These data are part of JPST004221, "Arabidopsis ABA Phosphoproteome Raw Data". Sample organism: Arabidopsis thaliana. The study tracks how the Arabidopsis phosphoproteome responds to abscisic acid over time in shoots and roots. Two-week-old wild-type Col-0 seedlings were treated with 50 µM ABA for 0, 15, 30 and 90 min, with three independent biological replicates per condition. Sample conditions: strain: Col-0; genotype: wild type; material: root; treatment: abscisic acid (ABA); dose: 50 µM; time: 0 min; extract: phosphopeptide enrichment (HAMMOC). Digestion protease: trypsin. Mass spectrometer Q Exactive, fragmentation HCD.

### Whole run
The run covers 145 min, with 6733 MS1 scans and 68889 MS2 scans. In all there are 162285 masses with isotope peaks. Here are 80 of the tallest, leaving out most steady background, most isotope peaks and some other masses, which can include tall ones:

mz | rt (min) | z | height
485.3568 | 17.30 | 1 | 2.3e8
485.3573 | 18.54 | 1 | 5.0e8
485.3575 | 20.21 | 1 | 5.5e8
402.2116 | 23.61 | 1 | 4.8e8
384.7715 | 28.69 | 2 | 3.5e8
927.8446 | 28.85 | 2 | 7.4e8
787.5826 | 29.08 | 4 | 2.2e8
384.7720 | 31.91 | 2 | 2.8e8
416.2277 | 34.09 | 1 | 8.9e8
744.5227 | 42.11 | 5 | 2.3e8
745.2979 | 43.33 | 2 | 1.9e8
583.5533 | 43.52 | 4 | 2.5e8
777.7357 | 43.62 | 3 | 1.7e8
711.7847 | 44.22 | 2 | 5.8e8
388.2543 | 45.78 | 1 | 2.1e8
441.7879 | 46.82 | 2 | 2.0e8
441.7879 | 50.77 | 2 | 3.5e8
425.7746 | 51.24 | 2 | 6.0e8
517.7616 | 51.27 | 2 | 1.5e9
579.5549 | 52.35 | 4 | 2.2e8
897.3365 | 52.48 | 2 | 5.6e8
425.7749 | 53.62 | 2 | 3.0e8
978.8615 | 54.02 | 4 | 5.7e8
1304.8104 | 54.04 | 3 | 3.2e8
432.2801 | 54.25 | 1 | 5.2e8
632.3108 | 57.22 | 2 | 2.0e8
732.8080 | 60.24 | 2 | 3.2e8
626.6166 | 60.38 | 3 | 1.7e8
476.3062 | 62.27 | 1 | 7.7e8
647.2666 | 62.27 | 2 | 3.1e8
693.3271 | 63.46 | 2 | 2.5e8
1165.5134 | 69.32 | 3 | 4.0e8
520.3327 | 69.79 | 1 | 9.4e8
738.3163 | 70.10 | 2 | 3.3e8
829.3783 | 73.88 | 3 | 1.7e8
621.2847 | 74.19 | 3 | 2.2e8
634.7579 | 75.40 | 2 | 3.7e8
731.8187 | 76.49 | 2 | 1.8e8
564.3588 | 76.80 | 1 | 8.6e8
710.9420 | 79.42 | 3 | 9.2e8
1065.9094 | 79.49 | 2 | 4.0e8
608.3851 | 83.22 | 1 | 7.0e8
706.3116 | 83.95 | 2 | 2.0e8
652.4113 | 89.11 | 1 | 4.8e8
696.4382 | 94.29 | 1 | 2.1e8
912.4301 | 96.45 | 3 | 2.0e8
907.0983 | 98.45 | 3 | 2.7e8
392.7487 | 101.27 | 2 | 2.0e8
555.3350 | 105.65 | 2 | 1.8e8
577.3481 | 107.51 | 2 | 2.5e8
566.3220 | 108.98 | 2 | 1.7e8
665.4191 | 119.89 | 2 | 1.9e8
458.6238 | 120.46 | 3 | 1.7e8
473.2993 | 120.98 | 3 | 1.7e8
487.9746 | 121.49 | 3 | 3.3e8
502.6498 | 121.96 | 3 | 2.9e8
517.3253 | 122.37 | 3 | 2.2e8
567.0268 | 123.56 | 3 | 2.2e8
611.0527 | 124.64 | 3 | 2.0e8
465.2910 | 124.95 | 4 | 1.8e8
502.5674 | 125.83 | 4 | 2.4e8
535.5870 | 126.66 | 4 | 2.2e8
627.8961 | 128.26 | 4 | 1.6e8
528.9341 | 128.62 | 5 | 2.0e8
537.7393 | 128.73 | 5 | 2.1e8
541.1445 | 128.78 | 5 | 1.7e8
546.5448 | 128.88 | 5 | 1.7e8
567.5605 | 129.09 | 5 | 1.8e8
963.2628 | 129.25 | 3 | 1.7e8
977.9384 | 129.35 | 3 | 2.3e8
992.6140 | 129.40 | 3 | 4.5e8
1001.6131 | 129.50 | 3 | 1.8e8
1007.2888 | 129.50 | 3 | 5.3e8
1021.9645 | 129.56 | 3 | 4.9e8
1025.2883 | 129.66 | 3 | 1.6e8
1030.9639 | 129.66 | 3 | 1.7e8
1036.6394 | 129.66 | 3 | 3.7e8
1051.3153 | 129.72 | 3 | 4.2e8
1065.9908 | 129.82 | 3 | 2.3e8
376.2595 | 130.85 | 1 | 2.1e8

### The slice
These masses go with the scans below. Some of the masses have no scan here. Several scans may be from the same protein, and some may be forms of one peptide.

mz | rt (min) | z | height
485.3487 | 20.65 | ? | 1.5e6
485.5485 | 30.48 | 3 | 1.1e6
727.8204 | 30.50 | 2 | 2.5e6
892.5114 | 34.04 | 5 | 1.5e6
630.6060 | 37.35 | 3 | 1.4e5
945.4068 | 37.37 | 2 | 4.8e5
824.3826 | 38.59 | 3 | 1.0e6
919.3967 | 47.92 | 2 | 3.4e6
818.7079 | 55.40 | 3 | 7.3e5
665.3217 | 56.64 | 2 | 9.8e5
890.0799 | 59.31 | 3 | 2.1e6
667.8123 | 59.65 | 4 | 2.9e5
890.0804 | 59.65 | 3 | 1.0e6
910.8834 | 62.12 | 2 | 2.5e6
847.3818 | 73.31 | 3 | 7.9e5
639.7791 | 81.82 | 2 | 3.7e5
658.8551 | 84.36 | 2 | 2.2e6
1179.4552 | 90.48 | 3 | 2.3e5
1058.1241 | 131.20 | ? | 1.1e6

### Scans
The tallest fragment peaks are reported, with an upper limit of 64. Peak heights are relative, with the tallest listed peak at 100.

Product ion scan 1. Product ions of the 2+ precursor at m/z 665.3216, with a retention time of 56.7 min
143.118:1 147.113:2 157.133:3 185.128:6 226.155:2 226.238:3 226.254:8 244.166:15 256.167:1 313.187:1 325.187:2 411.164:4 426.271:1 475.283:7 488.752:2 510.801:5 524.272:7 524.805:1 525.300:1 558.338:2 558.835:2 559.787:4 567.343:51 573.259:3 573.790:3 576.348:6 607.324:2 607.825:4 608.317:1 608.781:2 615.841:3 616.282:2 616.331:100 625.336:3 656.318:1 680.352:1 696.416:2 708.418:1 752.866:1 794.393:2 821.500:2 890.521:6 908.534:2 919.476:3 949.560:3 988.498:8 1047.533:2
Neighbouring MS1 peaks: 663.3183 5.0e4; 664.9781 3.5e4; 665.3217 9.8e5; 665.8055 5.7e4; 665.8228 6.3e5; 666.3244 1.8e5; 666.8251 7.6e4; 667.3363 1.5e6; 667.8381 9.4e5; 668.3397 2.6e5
Putative peptide: LAAS(+79.97)LNRLS(+79.97)PK 0.99
Protein: Probable calcium-binding protein CML35 (CML35, P30188)
Fragment ions: [(147.113, "y1"), (244.166, "y2"), (411.164, "y3"), (680.352, "y5"), (794.393, "y6"), (573.259, "y9^2"), (608.781, "y10^2"), (185.128, "b2"), (256.167, "b3"), (919.476, "b8"), (226.155, "y2-H2O"), (313.187, "y3-H3PO4"), (426.271, "y4-H3PO4"), (696.416, "y6-H3PO4"), (488.752, "y8-H3PO4^2"), (1047.533, "y9-H3PO4"), (524.272, "y9-H3PO4^2"), (559.787, "y10-H3PO4^2"), (325.187, "b4-H3PO4"), (708.418, "b7-H3PO4"), (821.500, "b8-H3PO4"), (988.498, "b9-H3PO4"), (157.133, "a2"), (616.331, "p-H3PO4^2"), (656.318, "p-H2O^2")]

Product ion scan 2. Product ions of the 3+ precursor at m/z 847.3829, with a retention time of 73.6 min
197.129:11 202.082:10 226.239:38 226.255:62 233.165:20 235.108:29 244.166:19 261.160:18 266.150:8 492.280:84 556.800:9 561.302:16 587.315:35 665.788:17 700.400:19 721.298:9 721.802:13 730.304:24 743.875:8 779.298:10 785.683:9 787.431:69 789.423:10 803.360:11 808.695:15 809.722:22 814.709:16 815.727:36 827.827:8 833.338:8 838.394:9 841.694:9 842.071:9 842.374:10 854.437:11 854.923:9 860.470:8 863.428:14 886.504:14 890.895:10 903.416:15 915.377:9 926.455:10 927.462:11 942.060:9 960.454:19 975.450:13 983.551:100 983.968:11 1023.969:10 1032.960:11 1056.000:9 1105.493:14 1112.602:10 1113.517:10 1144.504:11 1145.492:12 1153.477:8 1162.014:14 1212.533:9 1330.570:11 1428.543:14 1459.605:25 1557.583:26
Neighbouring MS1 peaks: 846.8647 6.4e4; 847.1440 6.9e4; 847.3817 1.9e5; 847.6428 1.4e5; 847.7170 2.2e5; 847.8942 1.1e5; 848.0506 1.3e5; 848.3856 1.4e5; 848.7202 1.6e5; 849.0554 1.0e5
Putative peptide: DFGNLRQES(+79.97)DGEEPVSLSQQPK 0.90
Protein: hypothetical protein (AT9943_LOCUS5642, A0A7G2E9A5)
Fragment ions: [(244.166, "y2"), (587.315, "y5"), (700.400, "y6"), (787.431, "y7"), (886.504, "y8"), (983.551, "y9"), (492.280, "y9^2"), (1112.602, "y10"), (556.800, "y10^2"), (960.454, "b8"), (1428.543, "b12"), (1557.583, "b13"), (779.298, "b13^2"), (827.827, "b14^2"), (1144.504, "b10-H3PO4"), (1330.570, "b12-H3PO4"), (665.788, "b12-H3PO4^2"), (1459.605, "b13-H3PO4"), (730.304, "b13-H3PO4^2"), (235.108, "a2"), (197.129, "internal-PV")]

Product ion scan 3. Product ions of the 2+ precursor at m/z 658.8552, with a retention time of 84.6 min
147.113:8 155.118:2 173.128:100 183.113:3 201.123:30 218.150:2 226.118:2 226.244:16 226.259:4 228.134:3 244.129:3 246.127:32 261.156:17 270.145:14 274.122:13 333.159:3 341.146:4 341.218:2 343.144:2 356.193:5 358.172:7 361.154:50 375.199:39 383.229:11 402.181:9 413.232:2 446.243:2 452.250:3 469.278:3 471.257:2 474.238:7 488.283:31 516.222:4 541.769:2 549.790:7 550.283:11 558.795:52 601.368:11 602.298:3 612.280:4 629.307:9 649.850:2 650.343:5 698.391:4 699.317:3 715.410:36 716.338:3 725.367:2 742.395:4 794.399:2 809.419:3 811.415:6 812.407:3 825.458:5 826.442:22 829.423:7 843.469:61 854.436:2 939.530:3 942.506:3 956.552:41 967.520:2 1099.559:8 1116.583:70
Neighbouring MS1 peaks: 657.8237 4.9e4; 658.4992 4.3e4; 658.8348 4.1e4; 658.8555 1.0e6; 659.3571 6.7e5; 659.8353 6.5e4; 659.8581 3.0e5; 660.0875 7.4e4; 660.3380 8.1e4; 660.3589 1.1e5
Putative peptide: SIC(+57.02)IQNLLNNK 0.99
Protein: Cytochrome P450 71A20 (CYP71A20, Q9T0K2)
Fragment ions: [(147.113, "y1"), (261.156, "y2"), (375.199, "y3"), (488.283, "y4"), (601.368, "y5"), (715.410, "y6"), (843.469, "y7"), (956.552, "y8"), (1116.583, "y9"), (558.795, "y9^2"), (201.123, "b2"), (361.154, "b3"), (474.238, "b4"), (602.298, "b5"), (716.338, "b6"), (829.423, "b7"), (942.506, "b8"), (244.129, "y2-NH3"), (358.172, "y3-NH3"), (471.257, "y4-NH3"), (826.442, "y7-NH3"), (939.530, "y8-NH3"), (1099.559, "y9-NH3"), (550.283, "y9-NH3^2"), (183.113, "b2-H2O"), (343.144, "b3-H2O"), (699.317, "b6-NH3"), (811.415, "b7-H2O"), (173.128, "a2"), (333.159, "a3"), (446.243, "a4"), (649.850, "p-H2O^2"), (650.343, "p-NH3^2"), (228.134, "internal-NL"), (246.127, "internal-IC(+57.02)-CO"), (274.122, "internal-IC(+57.02)"), (341.218, "internal-NLL"), (356.193, "internal-IQN"), (402.181, "internal-C(+57.02)IQ"), (469.278, "internal-IQNL"), (516.222, "internal-C(+57.02)IQN")]

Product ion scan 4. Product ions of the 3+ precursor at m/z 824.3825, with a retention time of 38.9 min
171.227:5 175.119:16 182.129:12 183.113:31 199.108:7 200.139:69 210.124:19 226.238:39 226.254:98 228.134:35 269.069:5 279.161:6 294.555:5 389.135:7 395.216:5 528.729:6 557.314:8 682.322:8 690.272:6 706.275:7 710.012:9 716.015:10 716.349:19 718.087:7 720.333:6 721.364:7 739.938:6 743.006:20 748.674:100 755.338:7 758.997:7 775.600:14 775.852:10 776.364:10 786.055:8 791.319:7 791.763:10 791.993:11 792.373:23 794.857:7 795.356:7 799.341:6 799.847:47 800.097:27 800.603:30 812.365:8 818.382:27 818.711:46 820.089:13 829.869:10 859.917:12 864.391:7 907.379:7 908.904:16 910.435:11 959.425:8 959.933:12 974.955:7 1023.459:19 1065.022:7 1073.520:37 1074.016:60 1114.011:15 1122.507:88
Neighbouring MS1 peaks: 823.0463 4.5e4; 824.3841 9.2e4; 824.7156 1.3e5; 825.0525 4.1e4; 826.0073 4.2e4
Putative peptide: QVPTGATGTATYSGNAAQGT(+79.97)PERR 0.65; QVPTGATGTATYS(+79.97)GNAAQGTPERR 0.15; QVPTGATGTAT(+79.97)YSGNAAQGTPERR 0.05
The site of the modification is ambiguous.
Protein: Nuclear pore complex protein GP210 (GB210, F4KHD8)
Fragment ions, taking the likeliest candidate: [(175.119, "y1"), (557.314, "y4"), (279.161, "y4^2"), (795.356, "y6"), (829.869, "y15^2"), (908.904, "y17^2"), (959.425, "y18^2"), (1023.459, "y20^2"), (1122.507, "y22^2"), (748.674, "y22^3"), (228.134, "b2"), (859.917, "y17-H3PO4^2"), (910.435, "y18-H3PO4^2"), (1073.520, "y22-H3PO4^2"), (210.124, "b2-H2O"), (200.139, "a2"), (818.382, "p-H2O^3"), (818.711, "p-NH3^3"), (959.933, "y18^2+i"), (1074.016, "y22-H3PO4^2+i")]

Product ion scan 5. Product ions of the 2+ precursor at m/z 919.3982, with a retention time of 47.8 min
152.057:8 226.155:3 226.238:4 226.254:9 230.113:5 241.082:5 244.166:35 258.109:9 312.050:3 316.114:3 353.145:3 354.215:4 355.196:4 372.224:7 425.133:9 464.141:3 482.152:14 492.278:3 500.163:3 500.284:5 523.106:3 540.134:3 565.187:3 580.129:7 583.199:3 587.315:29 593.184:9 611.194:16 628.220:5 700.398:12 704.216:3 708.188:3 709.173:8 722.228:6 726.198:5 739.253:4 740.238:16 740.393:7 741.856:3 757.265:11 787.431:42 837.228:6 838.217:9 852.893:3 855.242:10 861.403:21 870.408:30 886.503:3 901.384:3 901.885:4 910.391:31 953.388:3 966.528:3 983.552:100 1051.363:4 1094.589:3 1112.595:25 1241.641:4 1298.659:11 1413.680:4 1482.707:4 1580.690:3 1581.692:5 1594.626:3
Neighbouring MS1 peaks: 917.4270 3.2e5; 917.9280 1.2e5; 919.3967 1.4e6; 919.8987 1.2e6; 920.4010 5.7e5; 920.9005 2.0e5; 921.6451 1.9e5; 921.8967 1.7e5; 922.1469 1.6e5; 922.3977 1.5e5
Against scan 2, this peptide measures about 702.35 Da lighter. Recurring here: that scan's y2, y5, y6, y7, y8, y9, y9^2 and y10. Moved by the same mass: scan 2's b8 to 258.109 (b2 here), b12 to 726.198 (b6 here), b13 to 855.242 (b7 here).
Putative peptide: QES(+79.97)DGEEPVSLSQQPK 0.99
Protein: hypothetical protein (AT9943_LOCUS5642, A0A7G2E9A5)
Fragment ions: [(244.166, "y2"), (372.224, "y3"), (500.284, "y4"), (587.315, "y5"), (700.398, "y6"), (787.431, "y7"), (886.503, "y8"), (983.552, "y9"), (492.278, "y9^2"), (1112.595, "y10"), (1241.641, "y11"), (1298.659, "y12"), (1413.680, "y13"), (1580.690, "y14"), (258.109, "b2"), (540.134, "b4"), (726.198, "b6"), (855.242, "b7"), (1051.363, "b9"), (1594.626, "b14"), (226.155, "y2-H2O"), (354.215, "y3-H2O"), (355.196, "y3-NH3"), (966.528, "y9-NH3"), (1094.589, "y10-H2O"), (1482.707, "y14-H3PO4"), (741.856, "y14-H3PO4^2"), (241.082, "b2-NH3"), (523.106, "b4-NH3"), (580.129, "b5-NH3"), (628.220, "b6-H3PO4"), (708.188, "b6-H2O"), (709.173, "b6-NH3"), (757.265, "b7-H3PO4"), (837.228, "b7-H2O"), (838.217, "b7-NH3"), (953.388, "b9-H3PO4"), (230.113, "a2"), (870.408, "p-H3PO4^2"), (910.391, "p-H2O^2"), (316.114, "internal-GEE"), (1581.692, "y14+i")]

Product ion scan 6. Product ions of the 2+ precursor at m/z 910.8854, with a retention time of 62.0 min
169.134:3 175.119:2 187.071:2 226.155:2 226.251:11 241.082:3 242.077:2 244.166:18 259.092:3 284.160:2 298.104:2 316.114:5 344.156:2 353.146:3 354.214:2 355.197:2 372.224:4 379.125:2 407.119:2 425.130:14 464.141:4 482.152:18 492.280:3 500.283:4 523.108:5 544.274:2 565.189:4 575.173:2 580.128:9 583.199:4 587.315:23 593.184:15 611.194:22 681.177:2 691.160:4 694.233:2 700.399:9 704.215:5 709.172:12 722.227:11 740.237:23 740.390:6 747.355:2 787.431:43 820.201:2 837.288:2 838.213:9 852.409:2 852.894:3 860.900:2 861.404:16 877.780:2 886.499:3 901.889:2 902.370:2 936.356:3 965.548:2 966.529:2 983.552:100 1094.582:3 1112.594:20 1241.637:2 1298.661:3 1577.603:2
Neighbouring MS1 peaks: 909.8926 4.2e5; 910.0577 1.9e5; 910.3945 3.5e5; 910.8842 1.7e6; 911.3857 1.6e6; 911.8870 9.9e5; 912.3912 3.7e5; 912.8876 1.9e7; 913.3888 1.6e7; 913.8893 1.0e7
Against scan 5, the neutral mass is about 17.03 Da lighter. Recurring here: that scan's y6, y7, y8, y9, y9^2, y10, y11 and y12. Shifted by that mass: that scan's b2 to 241.082, b4 to 523.108, b6 to 709.172, b7 to 838.213, b14 to 1577.603.
Putative peptide: (-17.03)-QES(+79.97)DGEEPVSLSQQPK 0.99
Protein: hypothetical protein (AT9943_LOCUS5642, A0A7G2E9A5)
Fragment ions: [(244.166, "y2"), (372.224, "y3"), (500.283, "y4"), (587.315, "y5"), (700.399, "y6"), (787.431, "y7"), (886.499, "y8"), (983.552, "y9"), (492.280, "y9^2"), (1112.594, "y10"), (1241.637, "y11"), (1298.661, "y12"), (241.082, "b2"), (523.108, "b4"), (580.128, "b5"), (709.172, "b6"), (838.213, "b7"), (1577.603, "b14"), (226.155, "y2-H2O"), (354.214, "y3-H2O"), (355.197, "y3-NH3"), (965.548, "y9-H2O"), (966.529, "y9-NH3"), (1094.582, "y10-H2O"), (425.130, "b4-H3PO4"), (482.152, "b5-H3PO4"), (611.194, "b6-H3PO4"), (691.160, "b6-H2O"), (740.237, "b7-H3PO4"), (820.201, "b7-H2O"), (837.288, "b8-H3PO4"), (936.356, "b9-H3PO4"), (681.177, "a6"), (902.370, "p-NH3^2"), (187.071, "internal-GE"), (259.092, "internal-EE"), (284.160, "internal-PVS"), (298.104, "internal-GEE-H2O"), (316.114, "internal-GEE"), (344.156, "internal-SQQ")]

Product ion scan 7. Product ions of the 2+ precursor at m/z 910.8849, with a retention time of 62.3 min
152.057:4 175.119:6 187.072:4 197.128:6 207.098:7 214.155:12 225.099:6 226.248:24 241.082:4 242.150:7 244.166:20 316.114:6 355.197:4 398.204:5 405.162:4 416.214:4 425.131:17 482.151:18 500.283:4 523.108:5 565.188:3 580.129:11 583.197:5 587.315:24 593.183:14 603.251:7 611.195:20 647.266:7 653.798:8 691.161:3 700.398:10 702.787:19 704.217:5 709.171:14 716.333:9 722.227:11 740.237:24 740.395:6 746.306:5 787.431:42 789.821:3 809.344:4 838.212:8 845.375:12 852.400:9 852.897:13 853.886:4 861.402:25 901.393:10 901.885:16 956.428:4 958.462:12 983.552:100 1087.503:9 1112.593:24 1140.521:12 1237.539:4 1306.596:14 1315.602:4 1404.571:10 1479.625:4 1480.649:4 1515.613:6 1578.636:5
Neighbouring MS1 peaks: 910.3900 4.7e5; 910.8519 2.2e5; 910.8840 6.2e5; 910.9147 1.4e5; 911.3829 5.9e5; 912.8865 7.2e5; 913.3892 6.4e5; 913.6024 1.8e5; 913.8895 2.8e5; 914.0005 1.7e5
The same precursor as scan 6 and at about the same time. Recurring here: scan 6's b7, y2, y4, y5, y6, y7, y9 and y10.
Putative peptide: (-17.03)-QES(+79.97)DGEEPVSLSQQPK 0.99
Protein: hypothetical protein (AT9943_LOCUS5642, A0A7G2E9A5)
Fragment ions: [(244.166, "y2"), (500.283, "y4"), (587.315, "y5"), (700.398, "y6"), (787.431, "y7"), (983.552, "y9"), (1112.593, "y10"), (241.082, "b2"), (523.108, "b4"), (580.129, "b5"), (709.171, "b6"), (838.212, "b7"), (355.197, "y3-NH3"), (425.131, "b4-H3PO4"), (482.151, "b5-H3PO4"), (611.195, "b6-H3PO4"), (691.161, "b6-H2O"), (740.237, "b7-H3PO4"), (1479.625, "b14-H3PO4"), (901.885, "p-H2O^2"), (187.072, "internal-GE"), (197.128, "internal-PV"), (316.114, "internal-GEE"), (416.214, "internal-SLSQ")]

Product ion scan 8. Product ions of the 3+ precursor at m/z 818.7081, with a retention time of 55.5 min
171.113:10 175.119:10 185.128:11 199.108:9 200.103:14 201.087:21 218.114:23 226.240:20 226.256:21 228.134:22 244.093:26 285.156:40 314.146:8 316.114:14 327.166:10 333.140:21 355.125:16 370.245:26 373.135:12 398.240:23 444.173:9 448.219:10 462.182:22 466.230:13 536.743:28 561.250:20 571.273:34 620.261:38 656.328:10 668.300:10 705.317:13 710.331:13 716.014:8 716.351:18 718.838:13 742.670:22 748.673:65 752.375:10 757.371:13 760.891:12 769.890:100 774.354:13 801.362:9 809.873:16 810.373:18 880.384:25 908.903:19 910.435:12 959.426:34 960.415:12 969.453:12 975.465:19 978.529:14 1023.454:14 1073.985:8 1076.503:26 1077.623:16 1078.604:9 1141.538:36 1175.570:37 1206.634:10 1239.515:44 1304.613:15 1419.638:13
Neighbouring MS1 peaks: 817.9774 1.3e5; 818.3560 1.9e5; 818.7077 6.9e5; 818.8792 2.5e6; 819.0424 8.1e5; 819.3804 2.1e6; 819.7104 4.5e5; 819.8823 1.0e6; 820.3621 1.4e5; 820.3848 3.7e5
Putative peptide: (-17.03)-QVPTGATGTATY(+79.97)SGNAAQGTPERR 0.45; (-17.03)-QVPTGATGTATYSGNAAQGT(+79.97)PERR 0.25; (-17.03)-QVPTGATGTATYS(+79.97)GNAAQGTPERR 0.10
The site of the modification is ambiguous.
Protein: Nuclear pore complex protein GP210 (GB210, F4KHD8)
Fragment ions, taking the likeliest candidate: [(175.119, "y1"), (908.903, "y17^2"), (959.426, "y18^2"), (1023.454, "y20^2"), (1073.985, "y21^2"), (748.673, "y22^3"), (466.230, "b5"), (448.219, "b5-H2O")]

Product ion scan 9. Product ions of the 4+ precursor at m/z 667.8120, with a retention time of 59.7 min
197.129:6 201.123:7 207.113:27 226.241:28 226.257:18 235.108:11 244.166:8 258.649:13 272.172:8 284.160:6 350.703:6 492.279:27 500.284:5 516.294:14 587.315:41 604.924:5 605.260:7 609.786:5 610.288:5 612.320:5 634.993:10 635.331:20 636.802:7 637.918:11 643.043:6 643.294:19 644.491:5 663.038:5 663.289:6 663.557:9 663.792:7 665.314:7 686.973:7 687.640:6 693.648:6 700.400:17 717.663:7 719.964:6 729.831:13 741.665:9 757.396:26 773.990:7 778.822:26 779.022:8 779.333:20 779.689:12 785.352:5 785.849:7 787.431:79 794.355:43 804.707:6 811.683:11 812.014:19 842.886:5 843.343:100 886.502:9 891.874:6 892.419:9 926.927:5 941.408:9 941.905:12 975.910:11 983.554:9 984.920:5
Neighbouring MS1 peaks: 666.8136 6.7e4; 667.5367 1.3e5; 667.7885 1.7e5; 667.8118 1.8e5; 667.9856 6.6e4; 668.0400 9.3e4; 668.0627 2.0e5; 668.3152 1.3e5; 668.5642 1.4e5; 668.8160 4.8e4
Relative to scan 2, the neutral mass is about 128.09 Da heavier. Shared peaks include that scan's y2, y5, y6, y7, y8, y9 and y9^2. Shifted by that mass, divided by the ion's charge: that scan's b13^2 to 843.343 (b14^2 here), b14^2 to 891.874 (b15^2 here).
Putative peptide: KDFGNLRQES(+79.97)DGEEPVSLSQQPK 0.90
Protein: hypothetical protein (AT9943_LOCUS5642, A0A7G2E9A5)
Fragment ions: [(244.166, "y2"), (500.284, "y4"), (587.315, "y5"), (700.400, "y6"), (350.703, "y6^2"), (787.431, "y7"), (886.502, "y8"), (983.554, "y9"), (492.279, "y9^2"), (778.822, "b13^2"), (843.343, "b14^2"), (891.874, "b15^2"), (941.408, "b16^2"), (984.920, "b17^2"), (612.320, "y11-H2O^2"), (636.802, "b11-H3PO4^2"), (665.314, "b12-H3PO4^2"), (729.831, "b13-H3PO4^2"), (794.355, "b14-H3PO4^2"), (842.886, "b15-H3PO4^2"), (892.419, "b16-H3PO4^2"), (975.910, "b17-H2O^2"), (663.557, "p-NH3^4"), (197.129, "internal-PV"), (201.123, "internal-SL"), (284.160, "internal-PVS"), (941.905, "b16^2+i")]

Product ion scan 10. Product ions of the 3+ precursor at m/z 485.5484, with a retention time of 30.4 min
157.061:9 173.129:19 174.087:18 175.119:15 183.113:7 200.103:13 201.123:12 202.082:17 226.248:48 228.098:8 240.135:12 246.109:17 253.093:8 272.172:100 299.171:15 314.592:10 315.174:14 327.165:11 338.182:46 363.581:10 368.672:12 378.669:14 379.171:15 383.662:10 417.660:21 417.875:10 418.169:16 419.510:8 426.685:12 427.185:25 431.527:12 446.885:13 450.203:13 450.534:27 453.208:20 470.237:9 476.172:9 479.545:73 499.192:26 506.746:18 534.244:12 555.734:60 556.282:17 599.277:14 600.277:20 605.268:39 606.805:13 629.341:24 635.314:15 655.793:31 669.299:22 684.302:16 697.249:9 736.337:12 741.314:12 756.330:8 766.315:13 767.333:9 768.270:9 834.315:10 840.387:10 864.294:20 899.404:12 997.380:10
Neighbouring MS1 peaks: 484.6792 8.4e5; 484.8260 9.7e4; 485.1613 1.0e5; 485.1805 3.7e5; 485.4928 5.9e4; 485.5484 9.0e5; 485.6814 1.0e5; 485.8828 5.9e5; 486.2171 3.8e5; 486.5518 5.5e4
Putative peptide: SGTVIYHEES(+79.97)PR 0.99
Protein: Nuclear pore complex protein GP210 (GB210, F4KHD8)
Fragment ions: [(175.119, "y1"), (272.172, "y2"), (697.249, "y5"), (834.315, "y6"), (417.660, "y6^2"), (997.380, "y7"), (499.192, "y7^2"), (555.734, "y8^2"), (605.268, "y9^2"), (655.793, "y10^2"), (684.302, "y11^2"), (246.109, "b3"), (470.237, "y4-H3PO4"), (599.277, "y5-H3PO4"), (736.337, "y6-H3PO4"), (368.672, "y6-H3PO4^2"), (899.404, "y7-H3PO4"), (450.203, "y7-H3PO4^2"), (506.746, "y8-H3PO4^2"), (556.282, "y9-H3PO4^2"), (606.805, "y10-H3PO4^2"), (635.314, "y11-H3PO4^2"), (228.098, "b3-H2O"), (327.165, "b4-H2O"), (479.545, "p-H2O^3"), (173.129, "internal-TV-CO"), (183.113, "internal-TV-H2O"), (201.123, "internal-TV")]

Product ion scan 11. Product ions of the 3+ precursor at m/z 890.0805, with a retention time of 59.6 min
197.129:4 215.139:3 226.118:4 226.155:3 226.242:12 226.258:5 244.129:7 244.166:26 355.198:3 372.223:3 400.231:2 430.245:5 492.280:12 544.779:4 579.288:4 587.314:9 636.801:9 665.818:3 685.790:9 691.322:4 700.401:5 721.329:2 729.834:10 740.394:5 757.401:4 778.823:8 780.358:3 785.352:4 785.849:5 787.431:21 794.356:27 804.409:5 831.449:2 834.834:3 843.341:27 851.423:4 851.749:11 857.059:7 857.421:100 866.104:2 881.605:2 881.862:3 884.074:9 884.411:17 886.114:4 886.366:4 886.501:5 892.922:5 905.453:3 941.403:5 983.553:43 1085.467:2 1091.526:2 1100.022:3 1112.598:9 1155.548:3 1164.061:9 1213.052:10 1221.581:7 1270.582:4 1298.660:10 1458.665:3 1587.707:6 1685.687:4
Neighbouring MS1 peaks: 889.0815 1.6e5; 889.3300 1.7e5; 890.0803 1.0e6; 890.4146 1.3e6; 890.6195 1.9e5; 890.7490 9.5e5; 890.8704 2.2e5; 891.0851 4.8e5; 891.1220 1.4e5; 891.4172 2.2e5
The same neutral mass as scan 9, at another charge and at about the same time. Recurring here: that scan's b16^2, y2, y5, y6, y7, y8, y9 and y9^2.
Putative peptide: KDFGNLRQES(+79.97)DGEEPVSLSQQPK 0.99
Protein: hypothetical protein (AT9943_LOCUS5642, A0A7G2E9A5)
Fragment ions: [(244.166, "y2"), (372.223, "y3"), (587.314, "y5"), (700.401, "y6"), (787.431, "y7"), (886.501, "y8"), (983.553, "y9"), (492.280, "y9^2"), (1112.598, "y10"), (1298.660, "y12"), (244.129, "b2"), (831.449, "b7"), (544.779, "b9^2"), (685.790, "b11^2"), (778.823, "b13^2"), (1685.687, "b14"), (843.341, "b14^2"), (941.403, "b16^2"), (226.155, "y2-H2O"), (355.198, "y3-NH3"), (1221.581, "y22-H3PO4^2"), (226.118, "b2-H2O"), (579.288, "b10-H3PO4^2"), (636.801, "b11-H3PO4^2"), (1458.665, "b13-H3PO4"), (729.834, "b13-H3PO4^2"), (1587.707, "b14-H3PO4"), (794.356, "b14-H3PO4^2"), (834.834, "b14-NH3^2"), (1100.022, "b20-H3PO4^2"), (857.421, "p-H3PO4^3"), (884.074, "p-H2O^3"), (884.411, "p-NH3^3"), (197.129, "internal-PV")]

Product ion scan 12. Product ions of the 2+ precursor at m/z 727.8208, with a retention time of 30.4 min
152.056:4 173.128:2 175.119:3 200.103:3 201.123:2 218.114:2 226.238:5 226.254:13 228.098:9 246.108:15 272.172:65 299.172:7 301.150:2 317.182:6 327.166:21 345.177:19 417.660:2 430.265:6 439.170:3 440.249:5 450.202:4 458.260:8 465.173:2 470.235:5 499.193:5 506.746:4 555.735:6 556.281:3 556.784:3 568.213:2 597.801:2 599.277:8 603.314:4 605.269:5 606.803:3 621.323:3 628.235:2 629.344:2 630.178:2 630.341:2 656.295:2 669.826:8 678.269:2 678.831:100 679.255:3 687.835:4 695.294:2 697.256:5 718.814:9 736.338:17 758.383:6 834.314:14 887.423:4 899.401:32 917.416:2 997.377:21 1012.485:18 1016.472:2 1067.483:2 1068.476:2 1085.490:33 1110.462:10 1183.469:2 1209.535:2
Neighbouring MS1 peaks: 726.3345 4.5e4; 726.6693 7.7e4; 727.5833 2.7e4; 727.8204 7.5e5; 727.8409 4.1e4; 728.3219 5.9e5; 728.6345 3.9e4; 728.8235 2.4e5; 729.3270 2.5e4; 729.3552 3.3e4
Same neutral mass as scan 10, in a different charge state and at about the same time. Shared peaks include that scan's y2, y5, y6, y6^2, y7, y7^2, y8^2 and y9^2.
Putative peptide: SGTVIYHEES(+79.97)PR 0.99
Protein: Nuclear pore complex protein GP210 (GB210, F4KHD8)
Fragment ions: [(175.119, "y1"), (272.172, "y2"), (439.170, "y3"), (568.213, "y4"), (697.256, "y5"), (834.314, "y6"), (417.660, "y6^2"), (997.377, "y7"), (499.193, "y7^2"), (1110.462, "y8"), (555.735, "y8^2"), (1209.535, "y9"), (605.269, "y9^2"), (246.108, "b3"), (345.177, "b4"), (458.260, "b5"), (621.323, "b6"), (758.383, "b7"), (887.423, "b8"), (1016.472, "b9"), (1183.469, "b10"), (470.235, "y4-H3PO4"), (599.277, "y5-H3PO4"), (736.338, "y6-H3PO4"), (899.401, "y7-H3PO4"), (450.202, "y7-H3PO4^2"), (1012.485, "y8-H3PO4"), (506.746, "y8-H3PO4^2"), (556.281, "y9-H3PO4^2"), (606.803, "y10-H3PO4^2"), (228.098, "b3-H2O"), (327.166, "b4-H2O"), (440.249, "b5-H2O"), (603.314, "b6-H2O"), (1085.490, "b10-H3PO4"), (218.114, "a3"), (317.182, "a4"), (430.265, "a5"), (678.831, "p-H3PO4^2"), (718.814, "p-H2O^2"), (173.128, "internal-TV-CO"), (201.123, "internal-TV"), (556.784, "y9-H3PO4^2+i")]

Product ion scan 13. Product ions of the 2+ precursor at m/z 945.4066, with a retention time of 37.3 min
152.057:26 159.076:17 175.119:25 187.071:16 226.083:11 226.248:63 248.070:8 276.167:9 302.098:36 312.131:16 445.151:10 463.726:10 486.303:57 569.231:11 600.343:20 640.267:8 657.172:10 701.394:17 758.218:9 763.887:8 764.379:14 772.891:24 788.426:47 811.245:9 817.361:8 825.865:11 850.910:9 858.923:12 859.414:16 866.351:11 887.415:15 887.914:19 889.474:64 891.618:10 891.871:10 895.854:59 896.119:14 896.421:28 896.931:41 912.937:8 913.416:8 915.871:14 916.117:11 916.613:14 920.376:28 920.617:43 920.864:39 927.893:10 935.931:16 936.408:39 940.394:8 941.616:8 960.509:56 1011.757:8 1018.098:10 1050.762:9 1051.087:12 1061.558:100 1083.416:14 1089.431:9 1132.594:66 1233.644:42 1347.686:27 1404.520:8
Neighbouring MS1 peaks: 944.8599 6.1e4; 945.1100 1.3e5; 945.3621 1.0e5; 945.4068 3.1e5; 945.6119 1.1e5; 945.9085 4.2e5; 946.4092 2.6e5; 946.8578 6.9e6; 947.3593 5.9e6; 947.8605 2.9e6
Putative peptide: SC(+57.02)S(+79.97)QNTATATSTNPTLR 0.98
Protein: Chaperone DnaJ C-terminal domain-containing protein (AN1_LOCUS3746, A0A654EG06)
Fragment ions: [(175.119, "y1"), (486.303, "y4"), (600.343, "y5"), (701.394, "y6"), (788.426, "y7"), (889.474, "y8"), (960.509, "y9"), (1061.558, "y10"), (1132.594, "y11"), (1233.644, "y12"), (1347.686, "y13"), (248.070, "b2"), (657.172, "b5"), (758.218, "b6"), (1404.520, "b13"), (772.891, "y15-H3PO4^2"), (445.151, "b4-H3PO4"), (811.245, "b7-H2O"), (896.421, "p-H3PO4^2"), (936.408, "p-H2O^2")]

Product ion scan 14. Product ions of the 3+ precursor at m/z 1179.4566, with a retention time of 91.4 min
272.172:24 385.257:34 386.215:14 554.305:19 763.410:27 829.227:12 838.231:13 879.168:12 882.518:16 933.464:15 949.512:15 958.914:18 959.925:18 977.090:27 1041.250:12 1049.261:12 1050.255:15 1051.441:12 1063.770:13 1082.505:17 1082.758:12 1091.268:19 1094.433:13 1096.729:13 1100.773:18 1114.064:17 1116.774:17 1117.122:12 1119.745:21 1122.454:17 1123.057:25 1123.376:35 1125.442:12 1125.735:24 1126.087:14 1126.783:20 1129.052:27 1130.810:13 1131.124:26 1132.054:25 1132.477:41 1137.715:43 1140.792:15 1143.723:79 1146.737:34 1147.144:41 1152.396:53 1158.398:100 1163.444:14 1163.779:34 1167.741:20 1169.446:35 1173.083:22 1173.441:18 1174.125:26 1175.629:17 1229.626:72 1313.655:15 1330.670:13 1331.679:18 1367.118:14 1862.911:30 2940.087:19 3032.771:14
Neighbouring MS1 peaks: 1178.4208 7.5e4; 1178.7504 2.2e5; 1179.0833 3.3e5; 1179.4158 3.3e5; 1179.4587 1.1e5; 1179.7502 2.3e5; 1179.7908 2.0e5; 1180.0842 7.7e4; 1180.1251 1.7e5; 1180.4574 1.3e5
Putative peptide: no reliable match

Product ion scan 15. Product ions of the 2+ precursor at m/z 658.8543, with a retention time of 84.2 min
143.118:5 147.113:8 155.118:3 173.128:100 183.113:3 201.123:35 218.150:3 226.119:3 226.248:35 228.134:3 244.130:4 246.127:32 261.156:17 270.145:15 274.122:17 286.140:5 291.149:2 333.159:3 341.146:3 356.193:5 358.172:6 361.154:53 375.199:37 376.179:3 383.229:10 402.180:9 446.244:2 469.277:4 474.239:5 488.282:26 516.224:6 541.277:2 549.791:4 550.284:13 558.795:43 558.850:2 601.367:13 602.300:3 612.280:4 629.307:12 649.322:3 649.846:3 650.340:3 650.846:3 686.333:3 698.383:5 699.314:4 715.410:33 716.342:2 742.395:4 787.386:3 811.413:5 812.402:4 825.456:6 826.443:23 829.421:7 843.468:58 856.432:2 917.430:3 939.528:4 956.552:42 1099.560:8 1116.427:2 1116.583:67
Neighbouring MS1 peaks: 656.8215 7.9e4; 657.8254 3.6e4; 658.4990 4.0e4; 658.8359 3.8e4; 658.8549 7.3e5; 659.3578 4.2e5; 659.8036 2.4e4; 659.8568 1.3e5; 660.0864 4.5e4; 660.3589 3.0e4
Same precursor as scan 3 and at about the same time. Shared peaks include scan 3's y3, y4, y5, y6, y7, y8, y9 and y9^2.
Putative peptide: SIC(+57.02)IQNLLNNK 0.99
Protein: Cytochrome P450 71A20 (CYP71A20, Q9T0K2)
Fragment ions: [(147.113, "y1"), (261.156, "y2"), (375.199, "y3"), (488.282, "y4"), (601.367, "y5"), (715.410, "y6"), (843.468, "y7"), (956.552, "y8"), (1116.583, "y9"), (558.795, "y9^2"), (201.123, "b2"), (361.154, "b3"), (474.239, "b4"), (602.300, "b5"), (716.342, "b6"), (829.421, "b7"), (244.130, "y2-NH3"), (358.172, "y3-NH3"), (698.383, "y6-NH3"), (826.443, "y7-NH3"), (939.528, "y8-NH3"), (1099.560, "y9-NH3"), (550.284, "y9-NH3^2"), (183.113, "b2-H2O"), (699.314, "b6-NH3"), (811.413, "b7-H2O"), (812.402, "b7-NH3"), (173.128, "a2"), (333.159, "a3"), (446.244, "a4"), (649.846, "p-H2O^2"), (650.340, "p-NH3^2"), (228.134, "internal-NL"), (246.127, "internal-IC(+57.02)-CO"), (274.122, "internal-IC(+57.02)"), (356.193, "internal-IQN"), (402.180, "internal-C(+57.02)IQ"), (469.277, "internal-IQNL"), (516.224, "internal-C(+57.02)IQN"), (650.846, "p-NH3^2+i")]

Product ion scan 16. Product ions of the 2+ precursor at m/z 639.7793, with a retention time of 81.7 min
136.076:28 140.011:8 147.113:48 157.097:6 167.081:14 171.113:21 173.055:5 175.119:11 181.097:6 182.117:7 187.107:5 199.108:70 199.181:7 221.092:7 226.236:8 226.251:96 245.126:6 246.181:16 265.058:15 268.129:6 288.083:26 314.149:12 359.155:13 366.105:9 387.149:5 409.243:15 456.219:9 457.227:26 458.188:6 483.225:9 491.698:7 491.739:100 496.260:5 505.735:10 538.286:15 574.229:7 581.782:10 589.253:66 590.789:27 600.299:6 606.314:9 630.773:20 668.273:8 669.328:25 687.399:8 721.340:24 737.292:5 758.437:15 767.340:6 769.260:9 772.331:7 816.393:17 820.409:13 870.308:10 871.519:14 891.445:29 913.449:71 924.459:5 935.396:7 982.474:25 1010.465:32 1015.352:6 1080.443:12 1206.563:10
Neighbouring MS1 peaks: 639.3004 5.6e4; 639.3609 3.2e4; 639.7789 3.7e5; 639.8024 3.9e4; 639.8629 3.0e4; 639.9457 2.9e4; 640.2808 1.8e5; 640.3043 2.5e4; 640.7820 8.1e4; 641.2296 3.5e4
Putative peptide: TPS(+79.97)PFMEYVK 0.99
Protein: Nuclear pore complex protein GP210 (GB210, F4KHD8)
Fragment ions: [(147.113, "y1"), (246.181, "y2"), (409.243, "y3"), (538.286, "y4"), (669.328, "y5"), (816.393, "y6"), (913.449, "y7"), (457.227, "y7^2"), (1080.443, "y8"), (589.253, "y9^2"), (199.108, "b2"), (366.105, "b3"), (870.308, "b7"), (982.474, "y8-H3PO4"), (491.739, "y8-H3PO4^2"), (181.097, "b2-H2O"), (268.129, "b3-H3PO4"), (772.331, "b7-H3PO4"), (935.396, "b8-H3PO4"), (1015.352, "b8-H2O"), (171.113, "a2"), (590.789, "p-H3PO4^2"), (630.773, "p-H2O^2"), (245.126, "internal-PF"), (265.058, "internal-PS(+79.97)"), (668.273, "internal-PFMEY"), (767.340, "internal-PFMEYV"), (769.260, "internal-PS(+79.97)PFME"), (136.076, "immonium Y")]

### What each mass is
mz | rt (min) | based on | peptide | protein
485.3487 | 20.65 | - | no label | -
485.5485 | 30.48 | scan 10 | SGTVIYHEES(+79.97)PR | GB210
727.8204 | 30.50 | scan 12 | SGTVIYHEES(+79.97)PR | GB210
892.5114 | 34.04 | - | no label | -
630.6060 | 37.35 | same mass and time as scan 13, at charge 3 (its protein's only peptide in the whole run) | SC(+57.02)S(+79.97)QNTATATSTNPTLR | Chaperone DnaJ C-terminal domain-containing protein (A0A654EG06) (rests on one peptide)
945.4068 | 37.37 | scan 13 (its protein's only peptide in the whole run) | SC(+57.02)S(+79.97)QNTATATSTNPTLR | Chaperone DnaJ C-terminal domain-containing protein (A0A654EG06) (rests on one peptide)
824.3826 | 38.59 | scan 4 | QVPTGATGTATYSGNAAQGT(+79.97)PERR (site uncertain) | GB210
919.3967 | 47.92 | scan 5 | QES(+79.97)DGEEPVSLSQQPK | hypothetical protein (A0A7G2E9A5)
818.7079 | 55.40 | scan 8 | (-17.03)-QVPTGATGTATY(+79.97)SGNAAQGTPERR (site uncertain) | GB210
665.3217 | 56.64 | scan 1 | LAAS(+79.97)LNRLS(+79.97)PK | CML35
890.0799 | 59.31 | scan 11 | KDFGNLRQES(+79.97)DGEEPVSLSQQPK | hypothetical protein (A0A7G2E9A5)
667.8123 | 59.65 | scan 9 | KDFGNLRQES(+79.97)DGEEPVSLSQQPK | hypothetical protein (A0A7G2E9A5)
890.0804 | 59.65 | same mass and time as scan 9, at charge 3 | KDFGNLRQES(+79.97)DGEEPVSLSQQPK | hypothetical protein (A0A7G2E9A5)
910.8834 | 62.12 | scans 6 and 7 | (-17.03)-QES(+79.97)DGEEPVSLSQQPK | hypothetical protein (A0A7G2E9A5)
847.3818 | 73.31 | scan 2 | DFGNLRQES(+79.97)DGEEPVSLSQQPK | hypothetical protein (A0A7G2E9A5)
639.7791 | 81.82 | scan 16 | TPS(+79.97)PFMEYVK | GB210
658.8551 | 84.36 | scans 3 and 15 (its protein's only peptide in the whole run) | SIC(+57.02)IQNLLNNK | CYP71A20 (rests on one peptide)
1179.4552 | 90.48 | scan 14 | no label | -
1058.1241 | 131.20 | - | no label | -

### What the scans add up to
- Scans 2, 5, 6, 7, 9 and 11: 3 peptides of hypothetical protein (AT9943_LOCUS5642, A0A7G2E9A5). These scans cover residues 240-262 of its 1127 residues.
- Scans 4, 8, 10, 12 and 16: 3 peptides of Nuclear pore complex protein GP210 (GB210, F4KHD8). These scans cover residues 1855-1900 of its 1923 residues.